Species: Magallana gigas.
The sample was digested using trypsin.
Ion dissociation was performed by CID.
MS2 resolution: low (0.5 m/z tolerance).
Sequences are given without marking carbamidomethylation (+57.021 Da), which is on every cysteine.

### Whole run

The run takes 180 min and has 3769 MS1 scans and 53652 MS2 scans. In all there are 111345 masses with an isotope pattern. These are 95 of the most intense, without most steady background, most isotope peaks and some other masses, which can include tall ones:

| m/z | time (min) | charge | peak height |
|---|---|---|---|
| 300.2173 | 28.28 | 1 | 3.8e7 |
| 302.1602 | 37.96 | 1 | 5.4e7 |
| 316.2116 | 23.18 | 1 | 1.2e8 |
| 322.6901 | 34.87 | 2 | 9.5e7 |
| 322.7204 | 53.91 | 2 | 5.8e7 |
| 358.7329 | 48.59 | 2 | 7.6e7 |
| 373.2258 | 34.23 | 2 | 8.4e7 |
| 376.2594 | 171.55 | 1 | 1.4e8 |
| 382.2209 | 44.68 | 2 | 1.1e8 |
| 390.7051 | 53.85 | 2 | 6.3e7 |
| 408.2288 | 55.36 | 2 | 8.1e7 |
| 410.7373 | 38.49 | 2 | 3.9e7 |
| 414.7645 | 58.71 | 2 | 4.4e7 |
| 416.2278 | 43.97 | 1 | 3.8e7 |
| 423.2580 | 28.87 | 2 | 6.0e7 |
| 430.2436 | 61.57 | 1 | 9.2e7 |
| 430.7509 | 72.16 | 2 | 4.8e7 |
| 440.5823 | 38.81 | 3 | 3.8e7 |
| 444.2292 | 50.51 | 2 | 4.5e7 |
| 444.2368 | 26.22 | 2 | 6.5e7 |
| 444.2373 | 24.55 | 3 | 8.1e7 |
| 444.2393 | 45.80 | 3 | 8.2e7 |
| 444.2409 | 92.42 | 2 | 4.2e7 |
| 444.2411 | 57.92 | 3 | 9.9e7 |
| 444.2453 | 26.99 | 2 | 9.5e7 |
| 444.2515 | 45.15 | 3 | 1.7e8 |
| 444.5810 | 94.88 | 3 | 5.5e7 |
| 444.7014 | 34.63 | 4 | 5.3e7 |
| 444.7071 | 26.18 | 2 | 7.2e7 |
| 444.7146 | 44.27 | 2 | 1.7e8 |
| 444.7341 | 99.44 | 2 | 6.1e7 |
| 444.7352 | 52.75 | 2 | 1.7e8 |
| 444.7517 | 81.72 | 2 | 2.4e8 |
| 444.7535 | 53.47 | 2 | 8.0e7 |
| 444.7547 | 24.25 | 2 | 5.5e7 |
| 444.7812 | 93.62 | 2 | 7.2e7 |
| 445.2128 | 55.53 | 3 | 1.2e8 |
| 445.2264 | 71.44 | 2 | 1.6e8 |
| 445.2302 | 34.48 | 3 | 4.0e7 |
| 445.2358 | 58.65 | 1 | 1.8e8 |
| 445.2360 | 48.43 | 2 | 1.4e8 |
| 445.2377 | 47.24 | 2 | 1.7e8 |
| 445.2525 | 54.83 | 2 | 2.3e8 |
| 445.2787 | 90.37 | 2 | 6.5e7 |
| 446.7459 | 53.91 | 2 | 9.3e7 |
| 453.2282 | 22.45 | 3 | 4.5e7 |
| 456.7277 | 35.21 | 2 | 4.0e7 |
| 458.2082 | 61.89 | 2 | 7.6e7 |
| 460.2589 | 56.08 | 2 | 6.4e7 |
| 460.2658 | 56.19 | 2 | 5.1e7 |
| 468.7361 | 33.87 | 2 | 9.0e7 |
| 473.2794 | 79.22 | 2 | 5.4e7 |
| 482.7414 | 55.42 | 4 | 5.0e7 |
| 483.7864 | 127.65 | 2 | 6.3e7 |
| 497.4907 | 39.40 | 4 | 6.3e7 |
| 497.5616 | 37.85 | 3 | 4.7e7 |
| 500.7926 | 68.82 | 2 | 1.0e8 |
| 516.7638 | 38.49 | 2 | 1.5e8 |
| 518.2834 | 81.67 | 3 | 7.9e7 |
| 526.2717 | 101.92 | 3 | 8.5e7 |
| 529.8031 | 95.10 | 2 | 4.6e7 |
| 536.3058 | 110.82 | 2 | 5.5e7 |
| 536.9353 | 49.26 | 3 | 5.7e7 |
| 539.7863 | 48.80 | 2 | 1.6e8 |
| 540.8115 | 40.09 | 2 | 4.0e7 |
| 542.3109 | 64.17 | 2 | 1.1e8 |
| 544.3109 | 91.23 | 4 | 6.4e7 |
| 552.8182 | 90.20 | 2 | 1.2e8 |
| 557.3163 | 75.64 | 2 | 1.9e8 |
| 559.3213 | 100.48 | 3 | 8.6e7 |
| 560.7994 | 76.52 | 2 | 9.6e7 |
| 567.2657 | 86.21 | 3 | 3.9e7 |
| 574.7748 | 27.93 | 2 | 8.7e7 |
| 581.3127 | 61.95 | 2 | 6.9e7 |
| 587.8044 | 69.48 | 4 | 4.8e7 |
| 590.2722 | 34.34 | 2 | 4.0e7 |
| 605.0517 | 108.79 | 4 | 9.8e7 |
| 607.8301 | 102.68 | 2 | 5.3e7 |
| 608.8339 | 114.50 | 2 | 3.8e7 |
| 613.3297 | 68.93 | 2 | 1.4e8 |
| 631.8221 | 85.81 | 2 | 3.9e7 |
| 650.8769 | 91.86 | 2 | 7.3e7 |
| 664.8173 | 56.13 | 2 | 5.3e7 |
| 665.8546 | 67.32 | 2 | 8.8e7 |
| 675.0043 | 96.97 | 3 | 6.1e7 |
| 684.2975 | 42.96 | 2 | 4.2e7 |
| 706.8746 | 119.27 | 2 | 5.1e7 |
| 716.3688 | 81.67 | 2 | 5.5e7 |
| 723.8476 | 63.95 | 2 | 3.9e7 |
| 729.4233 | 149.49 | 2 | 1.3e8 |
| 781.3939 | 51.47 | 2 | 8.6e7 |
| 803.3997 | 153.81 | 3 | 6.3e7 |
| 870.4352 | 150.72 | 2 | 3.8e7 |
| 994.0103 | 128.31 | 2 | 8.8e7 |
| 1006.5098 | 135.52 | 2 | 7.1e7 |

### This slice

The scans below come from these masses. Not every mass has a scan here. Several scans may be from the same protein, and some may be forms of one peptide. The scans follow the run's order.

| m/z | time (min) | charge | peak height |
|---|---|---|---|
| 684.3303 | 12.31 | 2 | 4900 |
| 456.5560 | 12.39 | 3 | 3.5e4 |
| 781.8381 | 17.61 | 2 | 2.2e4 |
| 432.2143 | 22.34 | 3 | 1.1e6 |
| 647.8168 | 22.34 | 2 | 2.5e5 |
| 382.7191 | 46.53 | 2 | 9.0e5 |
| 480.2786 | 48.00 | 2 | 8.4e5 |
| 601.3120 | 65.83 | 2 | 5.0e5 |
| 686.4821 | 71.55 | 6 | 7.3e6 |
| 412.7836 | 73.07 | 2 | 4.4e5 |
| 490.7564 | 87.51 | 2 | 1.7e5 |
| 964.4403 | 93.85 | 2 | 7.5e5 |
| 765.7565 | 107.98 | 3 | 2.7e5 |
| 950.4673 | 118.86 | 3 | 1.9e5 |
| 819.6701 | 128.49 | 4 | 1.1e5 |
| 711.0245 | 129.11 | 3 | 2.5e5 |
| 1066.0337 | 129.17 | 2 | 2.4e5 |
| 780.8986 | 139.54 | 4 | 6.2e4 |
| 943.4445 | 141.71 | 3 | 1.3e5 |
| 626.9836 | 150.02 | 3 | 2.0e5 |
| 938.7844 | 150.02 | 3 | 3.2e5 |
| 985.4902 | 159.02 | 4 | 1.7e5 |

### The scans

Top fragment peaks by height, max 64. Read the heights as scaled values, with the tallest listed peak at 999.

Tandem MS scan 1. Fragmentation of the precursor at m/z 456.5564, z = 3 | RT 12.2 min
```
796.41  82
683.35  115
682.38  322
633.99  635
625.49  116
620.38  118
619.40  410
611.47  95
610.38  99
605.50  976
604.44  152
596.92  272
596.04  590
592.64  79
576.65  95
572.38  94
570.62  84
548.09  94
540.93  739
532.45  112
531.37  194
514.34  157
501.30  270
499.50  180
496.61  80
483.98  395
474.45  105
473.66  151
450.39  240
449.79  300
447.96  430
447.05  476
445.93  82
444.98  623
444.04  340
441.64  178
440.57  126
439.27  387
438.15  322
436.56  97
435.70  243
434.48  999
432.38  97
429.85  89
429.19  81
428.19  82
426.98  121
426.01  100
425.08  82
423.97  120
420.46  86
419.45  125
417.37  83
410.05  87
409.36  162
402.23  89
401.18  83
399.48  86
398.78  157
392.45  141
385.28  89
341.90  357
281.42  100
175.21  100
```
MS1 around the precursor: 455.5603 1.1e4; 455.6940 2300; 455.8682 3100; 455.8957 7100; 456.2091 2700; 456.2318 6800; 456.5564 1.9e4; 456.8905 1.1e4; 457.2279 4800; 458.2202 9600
Peptide: TGENVANPAHTEK (confidence 99%)
Protein: adenylate kinase (CGI_10026893, K1R282, Magallana gigas)
Matched peaks:
ion	m/z
y4	514.34
y6	682.38
y6(2+)	341.90
y7	796.41
y7(2+)	398.78
y8(2+)	434.48
y9(2+)	483.98
y10(2+)	540.93
y11(2+)	605.50
y12(2+)	633.99
b4	402.23
b5	501.30
b6	572.38
b8(2+)	392.45
b10(2+)	496.61
y6 M+1	683.35

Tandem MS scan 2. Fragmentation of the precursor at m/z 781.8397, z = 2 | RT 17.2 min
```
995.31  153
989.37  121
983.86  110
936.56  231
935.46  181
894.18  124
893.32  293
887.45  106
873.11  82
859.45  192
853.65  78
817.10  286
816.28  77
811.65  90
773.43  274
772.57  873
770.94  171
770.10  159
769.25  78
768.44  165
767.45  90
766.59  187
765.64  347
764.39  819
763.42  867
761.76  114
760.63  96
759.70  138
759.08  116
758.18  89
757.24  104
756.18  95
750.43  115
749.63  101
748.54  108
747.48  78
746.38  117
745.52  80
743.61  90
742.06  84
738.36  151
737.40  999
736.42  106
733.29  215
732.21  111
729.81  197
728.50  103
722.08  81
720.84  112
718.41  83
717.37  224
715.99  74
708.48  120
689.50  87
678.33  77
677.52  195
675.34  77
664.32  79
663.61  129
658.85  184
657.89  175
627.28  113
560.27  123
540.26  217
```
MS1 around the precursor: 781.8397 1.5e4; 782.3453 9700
Peptide: AHMTADEMDEQRK isolated at M+1 (confidence 95%)
Protein: Ras GTPase-activating-like protein IQGAP1 (A0A8W8HRH0, Magallana gigas)
Matched peaks:
ion	m/z
y4	560.27
y5	675.34
y7	935.46
b6	627.28
b7	756.18
b8	887.45
prec-H2O(2+)	772.57

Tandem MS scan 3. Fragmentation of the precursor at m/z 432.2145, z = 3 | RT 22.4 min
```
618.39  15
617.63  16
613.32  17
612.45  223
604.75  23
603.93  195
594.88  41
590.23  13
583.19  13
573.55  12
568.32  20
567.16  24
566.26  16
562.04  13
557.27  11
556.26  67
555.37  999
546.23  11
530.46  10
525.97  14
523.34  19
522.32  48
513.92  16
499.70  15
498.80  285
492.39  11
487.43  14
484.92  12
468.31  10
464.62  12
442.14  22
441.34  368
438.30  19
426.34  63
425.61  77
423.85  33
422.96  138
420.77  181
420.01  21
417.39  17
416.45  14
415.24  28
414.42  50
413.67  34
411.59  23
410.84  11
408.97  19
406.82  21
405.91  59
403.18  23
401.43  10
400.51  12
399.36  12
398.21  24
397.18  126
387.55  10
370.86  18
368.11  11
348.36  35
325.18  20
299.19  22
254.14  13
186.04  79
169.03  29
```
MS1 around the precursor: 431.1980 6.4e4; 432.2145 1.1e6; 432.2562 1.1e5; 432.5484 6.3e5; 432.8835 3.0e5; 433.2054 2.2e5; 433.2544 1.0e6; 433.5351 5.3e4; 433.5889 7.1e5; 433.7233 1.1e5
Peptide: ANLDADKEYQK (confidence 99%)
Protein: Ras GTPase-activating-like protein IQGAP1 (A0A8W8HRH0, Magallana gigas)
Matched peaks:
ion	m/z
y4	567.16
y5(2+)	348.36
y6(2+)	405.91
y7(2+)	441.34
y8(2+)	498.80
y9(2+)	555.37
y10(2+)	612.45
b2	186.04
b3	299.19
b2-NH3	169.03
b4-NH3 or y6-NH3(2+)	397.18

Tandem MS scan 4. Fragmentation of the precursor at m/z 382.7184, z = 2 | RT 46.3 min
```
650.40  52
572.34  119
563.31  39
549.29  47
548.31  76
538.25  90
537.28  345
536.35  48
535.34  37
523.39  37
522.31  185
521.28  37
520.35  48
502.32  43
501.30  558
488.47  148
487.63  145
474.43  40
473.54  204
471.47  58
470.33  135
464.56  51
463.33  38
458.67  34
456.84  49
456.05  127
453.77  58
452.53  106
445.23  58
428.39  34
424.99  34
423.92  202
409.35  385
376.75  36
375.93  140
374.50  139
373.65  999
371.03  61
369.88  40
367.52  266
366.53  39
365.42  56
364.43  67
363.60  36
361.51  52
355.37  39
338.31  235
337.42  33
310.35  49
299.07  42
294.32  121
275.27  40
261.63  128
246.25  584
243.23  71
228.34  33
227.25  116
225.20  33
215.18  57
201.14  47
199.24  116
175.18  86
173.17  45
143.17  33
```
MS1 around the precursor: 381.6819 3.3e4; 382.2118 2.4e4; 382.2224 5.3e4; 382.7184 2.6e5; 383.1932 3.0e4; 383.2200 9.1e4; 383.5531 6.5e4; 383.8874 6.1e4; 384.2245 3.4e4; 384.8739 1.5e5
Peptide: none found

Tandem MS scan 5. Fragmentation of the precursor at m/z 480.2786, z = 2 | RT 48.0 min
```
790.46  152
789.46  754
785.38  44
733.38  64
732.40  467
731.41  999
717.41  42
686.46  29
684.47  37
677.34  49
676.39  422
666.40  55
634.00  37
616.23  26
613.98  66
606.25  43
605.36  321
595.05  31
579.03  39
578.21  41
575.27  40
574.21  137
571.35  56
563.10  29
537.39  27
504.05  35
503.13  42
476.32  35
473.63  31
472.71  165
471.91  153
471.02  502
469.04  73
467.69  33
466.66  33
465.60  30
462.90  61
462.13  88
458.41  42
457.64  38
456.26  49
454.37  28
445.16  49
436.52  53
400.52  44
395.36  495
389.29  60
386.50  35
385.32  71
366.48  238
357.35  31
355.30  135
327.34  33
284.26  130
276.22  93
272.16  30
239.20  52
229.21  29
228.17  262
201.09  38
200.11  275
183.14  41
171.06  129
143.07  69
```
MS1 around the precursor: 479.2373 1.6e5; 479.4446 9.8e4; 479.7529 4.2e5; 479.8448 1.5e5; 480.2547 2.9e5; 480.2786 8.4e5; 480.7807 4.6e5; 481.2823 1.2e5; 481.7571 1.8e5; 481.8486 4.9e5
Peptide: AVLAESITR (confidence 99%)
Protein: Ras GTPase-activating-like protein IQGAP1 (A0A8W8HRH0, Magallana gigas)
Matched peaks:
ion	m/z
y2	276.22
y3	389.29
y4	476.32
y5	605.36
y6	676.39
y7	789.46
y7(2+)	395.36
b2	171.06
b3	284.26
b4	355.30
b6	571.35
b7	684.47
b8	785.38
b7-H2O	666.40
a2	143.07
a5	456.26
prec-H2O(2+)	471.02
y5 M+1	606.25
y6 M+1	677.34
y7 M+1	790.46

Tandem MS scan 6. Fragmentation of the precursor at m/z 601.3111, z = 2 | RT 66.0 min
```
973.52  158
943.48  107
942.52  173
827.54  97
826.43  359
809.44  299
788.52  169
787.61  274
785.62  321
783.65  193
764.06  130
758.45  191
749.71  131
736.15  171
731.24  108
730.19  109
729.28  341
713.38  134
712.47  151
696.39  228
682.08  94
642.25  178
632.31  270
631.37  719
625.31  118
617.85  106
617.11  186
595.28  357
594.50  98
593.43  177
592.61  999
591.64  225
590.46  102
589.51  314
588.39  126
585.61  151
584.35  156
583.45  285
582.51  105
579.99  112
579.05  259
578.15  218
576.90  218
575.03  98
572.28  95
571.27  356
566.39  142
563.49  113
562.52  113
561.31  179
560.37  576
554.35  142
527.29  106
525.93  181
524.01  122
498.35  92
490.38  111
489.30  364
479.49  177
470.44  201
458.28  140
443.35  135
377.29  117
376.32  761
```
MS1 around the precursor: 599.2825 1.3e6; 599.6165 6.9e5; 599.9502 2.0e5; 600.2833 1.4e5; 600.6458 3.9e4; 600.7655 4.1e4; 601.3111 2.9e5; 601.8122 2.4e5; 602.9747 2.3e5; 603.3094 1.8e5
Peptide: IDDNLAAISNR (confidence 99%)
Protein: adenylate kinase (CGI_10026893, K1R282, Magallana gigas)
Matched peaks:
ion	m/z
y3	376.32
y4	489.30
y5	560.37
y6	631.37
y9	973.52
b4	458.28
b5	571.27
b6	642.25
b8	826.43
b6-NH3	625.31
b8-NH3	809.44
prec-H2O(2+)	592.61
y3 M+1	377.29
y4 M+1	490.38
y5 M+1	561.31
b5 M+1	572.28
y6 M+1	632.31
b8 M+1	827.54

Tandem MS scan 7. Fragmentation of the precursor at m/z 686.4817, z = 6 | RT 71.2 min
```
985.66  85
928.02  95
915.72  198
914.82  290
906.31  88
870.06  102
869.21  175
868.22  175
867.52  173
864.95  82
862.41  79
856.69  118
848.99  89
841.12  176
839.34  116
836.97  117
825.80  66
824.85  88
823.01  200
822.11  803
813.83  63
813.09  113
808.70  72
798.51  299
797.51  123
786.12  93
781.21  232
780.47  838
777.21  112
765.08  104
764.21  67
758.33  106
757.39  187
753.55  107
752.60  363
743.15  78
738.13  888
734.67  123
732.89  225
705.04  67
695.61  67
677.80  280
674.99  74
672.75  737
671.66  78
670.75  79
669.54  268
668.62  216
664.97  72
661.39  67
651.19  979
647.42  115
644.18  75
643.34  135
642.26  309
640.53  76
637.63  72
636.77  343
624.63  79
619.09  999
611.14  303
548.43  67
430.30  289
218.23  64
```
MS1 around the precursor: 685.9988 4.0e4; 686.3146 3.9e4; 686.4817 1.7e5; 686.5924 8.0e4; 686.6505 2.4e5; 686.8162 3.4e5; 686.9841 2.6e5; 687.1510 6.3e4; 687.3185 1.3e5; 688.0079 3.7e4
Peptide: unidentified

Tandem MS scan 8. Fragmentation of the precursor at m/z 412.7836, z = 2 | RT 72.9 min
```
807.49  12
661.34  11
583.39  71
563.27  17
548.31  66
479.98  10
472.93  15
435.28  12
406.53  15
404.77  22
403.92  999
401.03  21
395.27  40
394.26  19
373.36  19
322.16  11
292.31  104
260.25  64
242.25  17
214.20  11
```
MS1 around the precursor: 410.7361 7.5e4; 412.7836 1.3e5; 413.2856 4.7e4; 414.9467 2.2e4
Peptide: QLPLIIK (confidence 95%)
Protein: Ras GTPase-activating-like protein IQGAP1 (A0A8W8HRH0, Magallana gigas)
Matched peaks:
ion	m/z
y2	260.25
y3	373.36
y5	583.39
y5(2+)	292.31
b5-NH3	548.31
prec-H2O(2+)	403.92

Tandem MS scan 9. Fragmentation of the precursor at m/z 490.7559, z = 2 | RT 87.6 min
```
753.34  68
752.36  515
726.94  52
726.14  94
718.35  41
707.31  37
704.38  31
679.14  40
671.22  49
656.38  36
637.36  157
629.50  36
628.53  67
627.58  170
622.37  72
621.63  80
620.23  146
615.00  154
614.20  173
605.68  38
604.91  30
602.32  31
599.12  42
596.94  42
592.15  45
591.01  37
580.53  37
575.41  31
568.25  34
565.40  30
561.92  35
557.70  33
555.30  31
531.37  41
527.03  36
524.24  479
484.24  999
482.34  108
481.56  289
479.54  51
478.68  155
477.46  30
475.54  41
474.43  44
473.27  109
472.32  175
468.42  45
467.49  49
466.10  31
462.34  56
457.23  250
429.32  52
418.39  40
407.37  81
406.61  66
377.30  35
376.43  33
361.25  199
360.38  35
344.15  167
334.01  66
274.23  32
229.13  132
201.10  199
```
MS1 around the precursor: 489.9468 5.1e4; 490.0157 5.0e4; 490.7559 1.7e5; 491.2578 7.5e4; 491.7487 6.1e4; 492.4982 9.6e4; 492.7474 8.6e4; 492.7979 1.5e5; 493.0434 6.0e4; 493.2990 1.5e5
Peptide: DLDLYSVR (confidence 99%)
Protein: Iron-sulfur clusters transporter ABCB7, mitochondrial (A0A8W8J374, Magallana gigas)
Matched peaks:
ion	m/z
y2	274.23
y3	361.25
y4	524.24
y5	637.36
y6	752.36
b2	229.13
b3	344.15
b4	457.23
b5	620.23
b6	707.31
b5-H2O	602.32
a2	201.10
prec-H2O(2+)	481.56
y6 M+1	753.34

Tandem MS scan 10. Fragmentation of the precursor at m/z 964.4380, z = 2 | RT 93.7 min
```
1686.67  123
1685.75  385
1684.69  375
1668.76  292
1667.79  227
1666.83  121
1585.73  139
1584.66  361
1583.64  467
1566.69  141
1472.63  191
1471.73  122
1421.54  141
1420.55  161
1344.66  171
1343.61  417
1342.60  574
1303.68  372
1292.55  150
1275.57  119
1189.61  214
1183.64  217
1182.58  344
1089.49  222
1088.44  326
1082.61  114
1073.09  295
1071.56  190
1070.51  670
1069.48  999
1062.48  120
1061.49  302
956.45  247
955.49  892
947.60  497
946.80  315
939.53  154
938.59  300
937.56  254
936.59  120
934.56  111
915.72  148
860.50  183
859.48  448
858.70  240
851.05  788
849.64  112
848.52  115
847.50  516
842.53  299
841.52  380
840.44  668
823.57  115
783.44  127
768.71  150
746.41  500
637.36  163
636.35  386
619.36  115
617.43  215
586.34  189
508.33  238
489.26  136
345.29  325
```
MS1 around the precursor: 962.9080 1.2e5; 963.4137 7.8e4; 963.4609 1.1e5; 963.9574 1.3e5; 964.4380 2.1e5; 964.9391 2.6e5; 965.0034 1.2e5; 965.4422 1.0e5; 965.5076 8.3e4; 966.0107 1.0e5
Peptide: VIDEECLNDGFQYTPK (confidence 99%)
Protein: Proteasome subunit beta type-4 (CGI_10014715, K1QBG8, Magallana gigas)
Matched peaks:
ion	m/z
y3	345.29
y4	508.33
y5	636.35
y6	783.44
y7	840.44
y9	1069.48
y10	1182.58
y11	1342.60
y12	1471.73
y14(2+)	858.70
b5	586.34
b6	746.41
b7	859.48
b9	1088.44
b11	1292.55
b12	1420.55
b13	1583.64
b14	1684.69
y5-NH3	619.36
b11-NH3	1275.57
b13-NH3	1566.69
b14-NH3	1667.79
y5 M+1	637.36
y7 M+1	841.52
b7 M+1	860.50
y9 M+1	1070.51
b9 M+1	1089.49
y10 M+1	1183.64
y11 M+1	1343.61
b12 M+1	1421.54
b13 M+1	1584.66
b14-NH3 M+1	1668.76
b14 M+1	1685.75

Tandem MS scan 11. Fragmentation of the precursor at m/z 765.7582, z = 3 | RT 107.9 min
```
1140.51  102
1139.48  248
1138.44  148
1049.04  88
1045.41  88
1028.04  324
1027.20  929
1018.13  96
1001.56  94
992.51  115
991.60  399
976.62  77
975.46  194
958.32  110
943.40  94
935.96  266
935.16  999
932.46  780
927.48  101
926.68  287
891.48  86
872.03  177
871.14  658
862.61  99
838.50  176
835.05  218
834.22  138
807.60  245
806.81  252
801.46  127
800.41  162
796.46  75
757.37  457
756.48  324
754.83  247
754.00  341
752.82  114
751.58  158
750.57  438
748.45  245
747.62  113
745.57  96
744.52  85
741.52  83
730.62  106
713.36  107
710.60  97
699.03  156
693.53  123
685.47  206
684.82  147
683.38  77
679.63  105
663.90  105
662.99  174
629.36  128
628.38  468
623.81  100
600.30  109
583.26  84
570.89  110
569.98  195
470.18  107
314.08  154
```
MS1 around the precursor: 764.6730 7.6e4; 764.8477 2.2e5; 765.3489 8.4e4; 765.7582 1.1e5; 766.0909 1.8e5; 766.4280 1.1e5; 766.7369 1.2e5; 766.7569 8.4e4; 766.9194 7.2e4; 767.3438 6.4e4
Peptide: IEAIQQINNTIEKGDPGLTLK (confidence 99%)
Protein: Ras GTPase-activating-like protein IQGAP1 (A0A8W8HRH0, Magallana gigas)
Matched peaks:
ion	m/z
y6	628.38
y8	800.41
y13(2+)	693.53
y14(2+)	750.57
y15(2+)	806.81
y16(2+)	871.14
y17(2+)	935.16
y18(2+)	991.60
y19(2+)	1027.20
b3	314.08
b6	683.38
b7	796.46
b13(2+)	748.45
y6 M+1	629.36

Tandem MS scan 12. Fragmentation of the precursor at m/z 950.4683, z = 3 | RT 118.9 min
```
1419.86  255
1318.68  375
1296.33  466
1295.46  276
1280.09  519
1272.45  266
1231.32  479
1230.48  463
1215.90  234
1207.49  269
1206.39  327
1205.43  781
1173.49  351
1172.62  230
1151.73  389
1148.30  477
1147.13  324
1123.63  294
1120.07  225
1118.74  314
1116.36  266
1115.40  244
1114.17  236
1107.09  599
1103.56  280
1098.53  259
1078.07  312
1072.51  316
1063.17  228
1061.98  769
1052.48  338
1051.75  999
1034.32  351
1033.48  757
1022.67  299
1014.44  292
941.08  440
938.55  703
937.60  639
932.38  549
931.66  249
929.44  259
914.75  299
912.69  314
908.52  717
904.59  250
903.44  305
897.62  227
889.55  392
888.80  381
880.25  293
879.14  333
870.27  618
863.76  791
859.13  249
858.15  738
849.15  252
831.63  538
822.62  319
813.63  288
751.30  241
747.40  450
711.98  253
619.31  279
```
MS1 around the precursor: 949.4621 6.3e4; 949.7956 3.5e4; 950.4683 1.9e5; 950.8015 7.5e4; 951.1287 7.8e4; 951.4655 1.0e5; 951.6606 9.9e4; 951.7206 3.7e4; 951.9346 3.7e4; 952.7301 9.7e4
Peptide: LFKDDQPLDDNKTLGDYGFTFATAR isolated at M+1 (confidence 99%)
Protein: Elongin-B (A0A8W8KCG1, Magallana gigas)
Matched peaks:
ion	m/z
y8	870.27
y9	1033.48
y10	1148.30
y11	1205.43
y12	1318.68
y15(2+)	831.63
y16(2+)	888.80
y19(2+)	1051.75
y20(2+)	1115.40
y21(2+)	1173.49
y22(2+)	1230.48
y24(3+)	912.69
b5	619.31
b6	747.40
b9	1072.51
b14(2+)	822.62
b16(2+)	908.52
b21(2+)	1215.90
a8	929.44
b14-H2O(2+) or y7	813.63
y9 M+1	1034.32
y11 M+1	1206.39

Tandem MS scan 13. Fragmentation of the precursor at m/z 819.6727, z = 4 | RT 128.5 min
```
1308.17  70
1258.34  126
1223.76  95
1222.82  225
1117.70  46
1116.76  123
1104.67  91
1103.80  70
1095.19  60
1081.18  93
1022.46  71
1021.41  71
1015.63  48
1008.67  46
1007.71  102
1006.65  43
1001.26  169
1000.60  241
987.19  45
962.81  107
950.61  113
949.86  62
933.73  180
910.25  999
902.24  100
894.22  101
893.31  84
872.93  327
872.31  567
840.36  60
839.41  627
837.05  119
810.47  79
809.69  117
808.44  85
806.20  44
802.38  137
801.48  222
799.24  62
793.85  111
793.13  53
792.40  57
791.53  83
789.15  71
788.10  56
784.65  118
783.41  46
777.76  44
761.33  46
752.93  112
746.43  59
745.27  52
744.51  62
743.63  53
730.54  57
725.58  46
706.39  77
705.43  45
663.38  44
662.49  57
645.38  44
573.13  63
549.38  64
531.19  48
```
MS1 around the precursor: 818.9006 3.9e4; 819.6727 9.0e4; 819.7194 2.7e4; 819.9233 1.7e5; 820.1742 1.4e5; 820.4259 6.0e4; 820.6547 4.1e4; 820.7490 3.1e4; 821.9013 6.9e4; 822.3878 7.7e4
Peptide: YINSAIVAPDAFDIINVEADKQLSNDQRR (confidence 99%)
Protein: Ras GTPase-activating-like protein IQGAP1 (A0A8W8HRH0, Magallana gigas)
Matched peaks:
ion	m/z
y14(2+)	837.05
y15(2+)	893.31
y17(2+)	1007.71
y18(2+)	1081.18
y19(2+)	1116.76
y21(2+)	1222.82
y22(2+)	1258.34
y22(3+)	839.41
y23(3+)	872.31
y24(3+)	910.25
y25(3+)	933.73
y26(3+)	962.81
b5	549.38
b6	662.49
b7	761.33
b5-H2O	531.19
b6-NH3	645.38

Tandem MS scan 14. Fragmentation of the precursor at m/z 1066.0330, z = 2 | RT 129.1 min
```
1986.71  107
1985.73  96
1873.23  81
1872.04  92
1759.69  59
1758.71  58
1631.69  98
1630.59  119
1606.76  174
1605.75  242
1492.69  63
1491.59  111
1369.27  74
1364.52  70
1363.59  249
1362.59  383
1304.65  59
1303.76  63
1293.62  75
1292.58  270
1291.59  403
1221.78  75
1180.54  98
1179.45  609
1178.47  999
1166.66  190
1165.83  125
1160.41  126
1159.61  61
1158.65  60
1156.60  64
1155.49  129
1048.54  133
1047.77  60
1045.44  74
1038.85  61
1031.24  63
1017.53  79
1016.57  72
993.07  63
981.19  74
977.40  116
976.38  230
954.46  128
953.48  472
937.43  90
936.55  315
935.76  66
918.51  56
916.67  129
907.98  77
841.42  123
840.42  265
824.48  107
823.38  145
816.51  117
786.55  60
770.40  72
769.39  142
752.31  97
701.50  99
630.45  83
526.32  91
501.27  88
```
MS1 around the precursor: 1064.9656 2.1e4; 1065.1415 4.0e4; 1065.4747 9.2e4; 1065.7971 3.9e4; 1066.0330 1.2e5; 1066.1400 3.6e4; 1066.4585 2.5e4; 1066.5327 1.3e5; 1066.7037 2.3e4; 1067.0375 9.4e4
Peptide: AVELINEAIDSCDAEQLLK (confidence 99%)
Protein: Ras GTPase-activating-like protein IQGAP1 (A0A8W8HRH0, Magallana gigas)
Matched peaks:
ion	m/z
y4	501.27
y5	630.45
y6	701.50
y7	816.51
y8	976.38
y10	1178.47
y11	1291.59
y12	1362.59
y13	1491.59
y14	1605.75
y16(2+)	916.67
y17(2+)	981.19
b5	526.32
b7	769.39
b8	840.42
b9	953.48
b11	1155.49
b15	1630.59
b16	1758.71
y9-H2O	1045.44
y10-H2O	1160.41
b7-NH3	752.31
b8-NH3	823.38
b9-NH3	936.55
b7 M+1	770.40
b8 M+1	841.42
b9-NH3 M+1	937.43
b9 M+1	954.46
y8 M+1	977.40
b11 M+1	1156.60
y10 M+1	1179.45
y11 M+1	1292.58
y12 M+1	1363.59
y13 M+1	1492.69
y14 M+1	1606.76
b15 M+1	1631.69
b16 M+1	1759.69

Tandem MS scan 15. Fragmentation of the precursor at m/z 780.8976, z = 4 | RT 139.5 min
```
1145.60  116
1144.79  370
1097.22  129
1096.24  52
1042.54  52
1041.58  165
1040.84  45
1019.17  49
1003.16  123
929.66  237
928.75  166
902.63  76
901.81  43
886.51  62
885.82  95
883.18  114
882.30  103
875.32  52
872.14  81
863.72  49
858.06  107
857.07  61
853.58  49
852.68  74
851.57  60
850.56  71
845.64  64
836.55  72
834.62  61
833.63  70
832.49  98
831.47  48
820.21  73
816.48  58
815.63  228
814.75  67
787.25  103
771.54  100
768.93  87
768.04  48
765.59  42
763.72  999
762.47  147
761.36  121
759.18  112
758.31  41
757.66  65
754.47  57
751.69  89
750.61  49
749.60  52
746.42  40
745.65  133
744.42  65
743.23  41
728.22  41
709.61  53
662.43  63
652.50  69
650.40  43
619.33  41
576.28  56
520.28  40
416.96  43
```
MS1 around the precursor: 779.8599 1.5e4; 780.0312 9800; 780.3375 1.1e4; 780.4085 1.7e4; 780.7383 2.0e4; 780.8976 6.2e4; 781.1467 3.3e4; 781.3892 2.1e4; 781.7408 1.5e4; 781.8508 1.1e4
Peptide: YINSAIVAPDAFDIINVEADKQLSNDQR isolated at M+1 (confidence 90%)
Protein: Ras GTPase-activating-like protein IQGAP1 (A0A8W8HRH0, Magallana gigas)
Matched peaks:
ion	m/z
y5	619.33
y13(2+)	759.18
y14(2+)	815.63
y15(2+)	872.14
y17(2+)	1003.16
y19(2+)	1096.24
y20(2+)	1144.79
y20(3+)	763.72
y21(3+)	787.25
y23(3+)	858.06
b6	662.43
b7	761.36
b8	832.49
b7-NH3	744.42
y16(2+) or b9	929.66

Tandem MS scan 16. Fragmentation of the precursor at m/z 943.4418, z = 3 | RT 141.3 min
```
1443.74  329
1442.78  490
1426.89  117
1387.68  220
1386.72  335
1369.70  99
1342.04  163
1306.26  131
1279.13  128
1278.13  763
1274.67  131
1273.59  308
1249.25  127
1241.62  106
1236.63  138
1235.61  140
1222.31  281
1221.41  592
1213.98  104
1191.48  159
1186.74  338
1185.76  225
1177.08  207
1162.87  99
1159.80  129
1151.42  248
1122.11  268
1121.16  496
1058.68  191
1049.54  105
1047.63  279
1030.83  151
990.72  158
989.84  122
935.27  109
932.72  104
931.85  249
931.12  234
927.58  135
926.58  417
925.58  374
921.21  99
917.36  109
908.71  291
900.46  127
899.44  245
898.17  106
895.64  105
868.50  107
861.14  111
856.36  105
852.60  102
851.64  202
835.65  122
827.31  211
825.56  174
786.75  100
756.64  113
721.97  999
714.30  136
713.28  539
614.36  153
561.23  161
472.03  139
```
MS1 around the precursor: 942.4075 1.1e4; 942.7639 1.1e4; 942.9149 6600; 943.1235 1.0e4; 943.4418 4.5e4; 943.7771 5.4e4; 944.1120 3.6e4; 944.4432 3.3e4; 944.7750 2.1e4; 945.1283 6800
Peptide: NPSAMLVNMAEDLPDNYQTTLYEAK (confidence 90%)
Protein: Ras GTPase-activating-like protein IQGAP1 (A0A8W8HRH0, Magallana gigas)
Matched peaks:
ion	m/z
y7	825.56
y12	1442.78
y12(2+)	721.97
y18(2+)	1058.68
b6	614.36
b7	713.28
b12	1273.59
b13	1386.72
b22(2+)	1241.62
b23(2+)	1306.26
b7 M+1	714.30
b12 M+1	1274.67
b13 M+1	1387.68
y12 M+1	1443.74

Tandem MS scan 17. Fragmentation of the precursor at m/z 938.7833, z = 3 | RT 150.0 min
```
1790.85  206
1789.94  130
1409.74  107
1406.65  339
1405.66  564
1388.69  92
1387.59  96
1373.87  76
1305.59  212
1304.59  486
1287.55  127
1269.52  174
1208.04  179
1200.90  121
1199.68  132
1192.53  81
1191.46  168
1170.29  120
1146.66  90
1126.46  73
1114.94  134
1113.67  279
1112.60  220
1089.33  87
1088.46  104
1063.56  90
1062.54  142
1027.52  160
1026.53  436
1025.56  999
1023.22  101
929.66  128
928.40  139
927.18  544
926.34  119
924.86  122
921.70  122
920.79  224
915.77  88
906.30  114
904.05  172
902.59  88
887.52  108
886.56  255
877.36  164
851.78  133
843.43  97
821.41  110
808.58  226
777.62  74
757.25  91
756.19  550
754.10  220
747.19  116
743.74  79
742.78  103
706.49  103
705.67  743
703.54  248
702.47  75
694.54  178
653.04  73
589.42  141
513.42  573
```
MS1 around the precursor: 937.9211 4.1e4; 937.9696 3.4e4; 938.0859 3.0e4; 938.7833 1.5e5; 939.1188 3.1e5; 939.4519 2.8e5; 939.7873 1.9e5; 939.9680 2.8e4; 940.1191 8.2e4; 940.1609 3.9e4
Peptide: QDDGEFEQLEITPLSSPPELPDVMK (confidence 90%)
Protein: Elongin-B (A0A8W8KCG1, Magallana gigas)
Matched peaks:
ion	m/z
y5	589.42
y6	702.47
y9	1025.56
y9(2+)	513.42
y10	1112.60
y11	1199.68
y13	1409.74
y13(2+)	705.67
y14(2+)	756.19
y16(2+)	877.36
b7	821.41
b10	1191.46
b11	1304.59
b11(2+)	653.04
b12	1405.66
b12(2+)	703.54
b14(2+)	808.58
b15(2+)	851.78
b16	1789.94
b20(2+)	1113.67
y20-H2O(2+)	1126.46
b11-NH3	1287.55
b12-H2O	1387.59
b12-H2O(2+)	694.54
b16-H2O(2+)	886.56
b9 or y19(2+)	1062.54
y9 M+1	1026.53
b10 M+1	1192.53
b11 M+1	1305.59
b12-H2O M+1	1388.69
b12 M+1	1406.65

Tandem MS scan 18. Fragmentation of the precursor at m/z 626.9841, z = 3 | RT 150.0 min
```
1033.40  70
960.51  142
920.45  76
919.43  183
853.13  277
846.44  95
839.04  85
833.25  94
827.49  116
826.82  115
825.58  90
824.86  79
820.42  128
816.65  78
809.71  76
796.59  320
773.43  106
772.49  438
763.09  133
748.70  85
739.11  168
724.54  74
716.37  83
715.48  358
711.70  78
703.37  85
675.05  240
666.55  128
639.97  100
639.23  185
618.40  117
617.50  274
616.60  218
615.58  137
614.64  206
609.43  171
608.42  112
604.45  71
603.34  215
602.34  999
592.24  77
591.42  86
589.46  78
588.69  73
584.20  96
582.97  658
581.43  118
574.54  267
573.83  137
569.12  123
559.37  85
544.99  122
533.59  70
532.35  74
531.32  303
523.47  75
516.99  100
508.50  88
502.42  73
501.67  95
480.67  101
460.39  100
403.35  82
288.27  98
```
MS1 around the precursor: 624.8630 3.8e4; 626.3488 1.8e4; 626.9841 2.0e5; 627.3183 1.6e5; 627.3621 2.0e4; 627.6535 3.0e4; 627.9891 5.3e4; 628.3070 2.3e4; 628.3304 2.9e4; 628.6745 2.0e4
Peptide: KN(deam)GYQDLVNMIAQDIR (confidence 85%); else KNGYQ(deam)DLVNMIAQDIR (confidence 5%)
Too few site-determining ions to place the modification firmly.
Protein: Ras GTPase-activating-like protein IQGAP1 (A0A8W8HRH0, Magallana gigas)
Matched peaks (first sequence):
ion	m/z
y2	288.27
y3	403.35
y4	531.32
y5	602.34
y6	715.48
y7	846.44
y8	960.51
b7	820.42
b8	919.43
b8(2+)	460.39
b9	1033.40
b10(2+)	582.97
b12(2+)	675.05
b13(2+)	739.11
b14(2+)	796.59
b15(2+)	853.13
b10-H2O(2+)	573.83
y4 M+1	532.35
y5 M+1	603.34
y6 M+1	716.37
b8 M+1	920.45

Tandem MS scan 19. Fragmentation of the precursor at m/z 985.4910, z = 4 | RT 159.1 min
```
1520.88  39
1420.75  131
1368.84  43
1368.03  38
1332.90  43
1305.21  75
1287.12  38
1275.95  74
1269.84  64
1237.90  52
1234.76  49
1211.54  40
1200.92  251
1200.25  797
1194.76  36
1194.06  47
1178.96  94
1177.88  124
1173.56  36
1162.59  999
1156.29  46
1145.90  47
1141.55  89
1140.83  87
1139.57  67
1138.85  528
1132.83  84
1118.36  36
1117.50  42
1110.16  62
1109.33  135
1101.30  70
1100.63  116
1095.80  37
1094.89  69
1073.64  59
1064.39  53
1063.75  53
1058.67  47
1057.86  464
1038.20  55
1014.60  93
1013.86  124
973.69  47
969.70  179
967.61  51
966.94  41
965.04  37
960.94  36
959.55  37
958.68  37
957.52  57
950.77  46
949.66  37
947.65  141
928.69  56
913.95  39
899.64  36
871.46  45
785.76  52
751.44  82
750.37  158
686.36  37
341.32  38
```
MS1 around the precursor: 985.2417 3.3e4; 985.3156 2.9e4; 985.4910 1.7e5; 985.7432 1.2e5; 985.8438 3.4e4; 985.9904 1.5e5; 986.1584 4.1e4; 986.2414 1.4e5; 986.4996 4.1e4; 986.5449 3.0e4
Peptide: IGGILANEMTVDDAALHAAIIAINEAIDKEDPEETM(ox)K isolated at M+1 (confidence 80%); else another sequence or form (confidence 20%)
Protein: Ras GTPase-activating-like protein IQGAP1 (A0A8W8HRH0, Magallana gigas), if the peptide is right
Matched peaks:
ion	m/z
y6	750.37
y18(2+)	1038.20
y19(2+)	1073.64
y20(2+)	1109.33
y21(2+)	1177.88
y24(2+)	1305.21
y28(3+)	1013.86
y29(3+)	1057.86
y31(3+)	1138.85
y32(3+)	1162.59
y33(3+)	1200.25
b4	341.32
b9	899.64
b24(2+)	1194.76

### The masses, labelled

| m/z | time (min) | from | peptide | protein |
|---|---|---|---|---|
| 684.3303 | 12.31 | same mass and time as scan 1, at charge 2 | TGENVANPAHTEK | adenylate kinase (K1R282) |
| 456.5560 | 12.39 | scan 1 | TGENVANPAHTEK | adenylate kinase (K1R282) |
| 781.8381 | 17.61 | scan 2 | AHMTADEMDEQRK isolated at M+1 | Ras GTPase-activating-like protein IQGAP1 (A0A8W8HRH0) |
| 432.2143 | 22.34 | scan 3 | ANLDADKEYQK | Ras GTPase-activating-like protein IQGAP1 (A0A8W8HRH0) |
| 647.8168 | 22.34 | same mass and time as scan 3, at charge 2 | ANLDADKEYQK | Ras GTPase-activating-like protein IQGAP1 (A0A8W8HRH0) |
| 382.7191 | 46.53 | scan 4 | unlabelled | - |
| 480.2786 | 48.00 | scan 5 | AVLAESITR | Ras GTPase-activating-like protein IQGAP1 (A0A8W8HRH0) |
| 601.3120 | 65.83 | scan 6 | IDDNLAAISNR | adenylate kinase (K1R282) |
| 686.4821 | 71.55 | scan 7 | unlabelled | - |
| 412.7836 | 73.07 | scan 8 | QLPLIIK | Ras GTPase-activating-like protein IQGAP1 (A0A8W8HRH0) |
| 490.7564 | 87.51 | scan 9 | DLDLYSVR | Iron-sulfur clusters transporter ABCB7, mitochondrial (A0A8W8J374) |
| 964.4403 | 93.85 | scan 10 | VIDEECLNDGFQYTPK | Proteasome subunit beta type-4 (K1QBG8) |
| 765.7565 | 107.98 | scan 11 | IEAIQQINNTIEKGDPGLTLK | Ras GTPase-activating-like protein IQGAP1 (A0A8W8HRH0) |
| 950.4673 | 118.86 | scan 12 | LFKDDQPLDDNKTLGDYGFTFATAR isolated at M+1 | Elongin-B (A0A8W8KCG1) |
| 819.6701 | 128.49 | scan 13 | YINSAIVAPDAFDIINVEADKQLSNDQRR | Ras GTPase-activating-like protein IQGAP1 (A0A8W8HRH0) |
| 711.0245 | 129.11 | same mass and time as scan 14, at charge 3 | AVELINEAIDSCDAEQLLK | Ras GTPase-activating-like protein IQGAP1 (A0A8W8HRH0) |
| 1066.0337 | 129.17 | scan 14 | AVELINEAIDSCDAEQLLK | Ras GTPase-activating-like protein IQGAP1 (A0A8W8HRH0) |
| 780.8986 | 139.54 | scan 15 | YINSAIVAPDAFDIINVEADKQLSNDQR isolated at M+1 | Ras GTPase-activating-like protein IQGAP1 (A0A8W8HRH0) |
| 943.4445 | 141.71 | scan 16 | NPSAMLVNMAEDLPDNYQTTLYEAK | Ras GTPase-activating-like protein IQGAP1 (A0A8W8HRH0) |
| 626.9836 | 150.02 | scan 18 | KN(deam)GYQDLVNMIAQDIR (site uncertain) | Ras GTPase-activating-like protein IQGAP1 (A0A8W8HRH0) |
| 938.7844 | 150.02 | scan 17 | QDDGEFEQLEITPLSSPPELPDVMK | Elongin-B (A0A8W8KCG1) |
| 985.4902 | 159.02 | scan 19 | IGGILANEMTVDDAALHAAIIAINEAIDKEDPEETM(ox)K isolated at M+1 (uncertain) | Ras GTPase-activating-like protein IQGAP1 (A0A8W8HRH0), if the peptide is right |

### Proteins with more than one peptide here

- Scans 1 and 6: 2 peptides of adenylate kinase (CGI_10026893, K1R282, Magallana gigas). These scans cover residues 276-286 and 642-654 of its 893 residues.
- Scans 2, 3, 5, 8, 11, 13, 14, 15, 16 and 18: 10 peptides of Ras GTPase-activating-like protein IQGAP1 (A0A8W8HRH0, Magallana gigas). These scans cover residues 20-32, 238-262, 377-387, 390-408, 537-557, 773-779, 1120-1128, 1186-1214 and 1471-1486 of its 1658 residues. Scan 19 may belong here too.
- Scans 12 and 17: 2 peptides of Elongin-B (A0A8W8KCG1, Magallana gigas). These scans cover residues 44-68 and 81-105 of its 120 residues.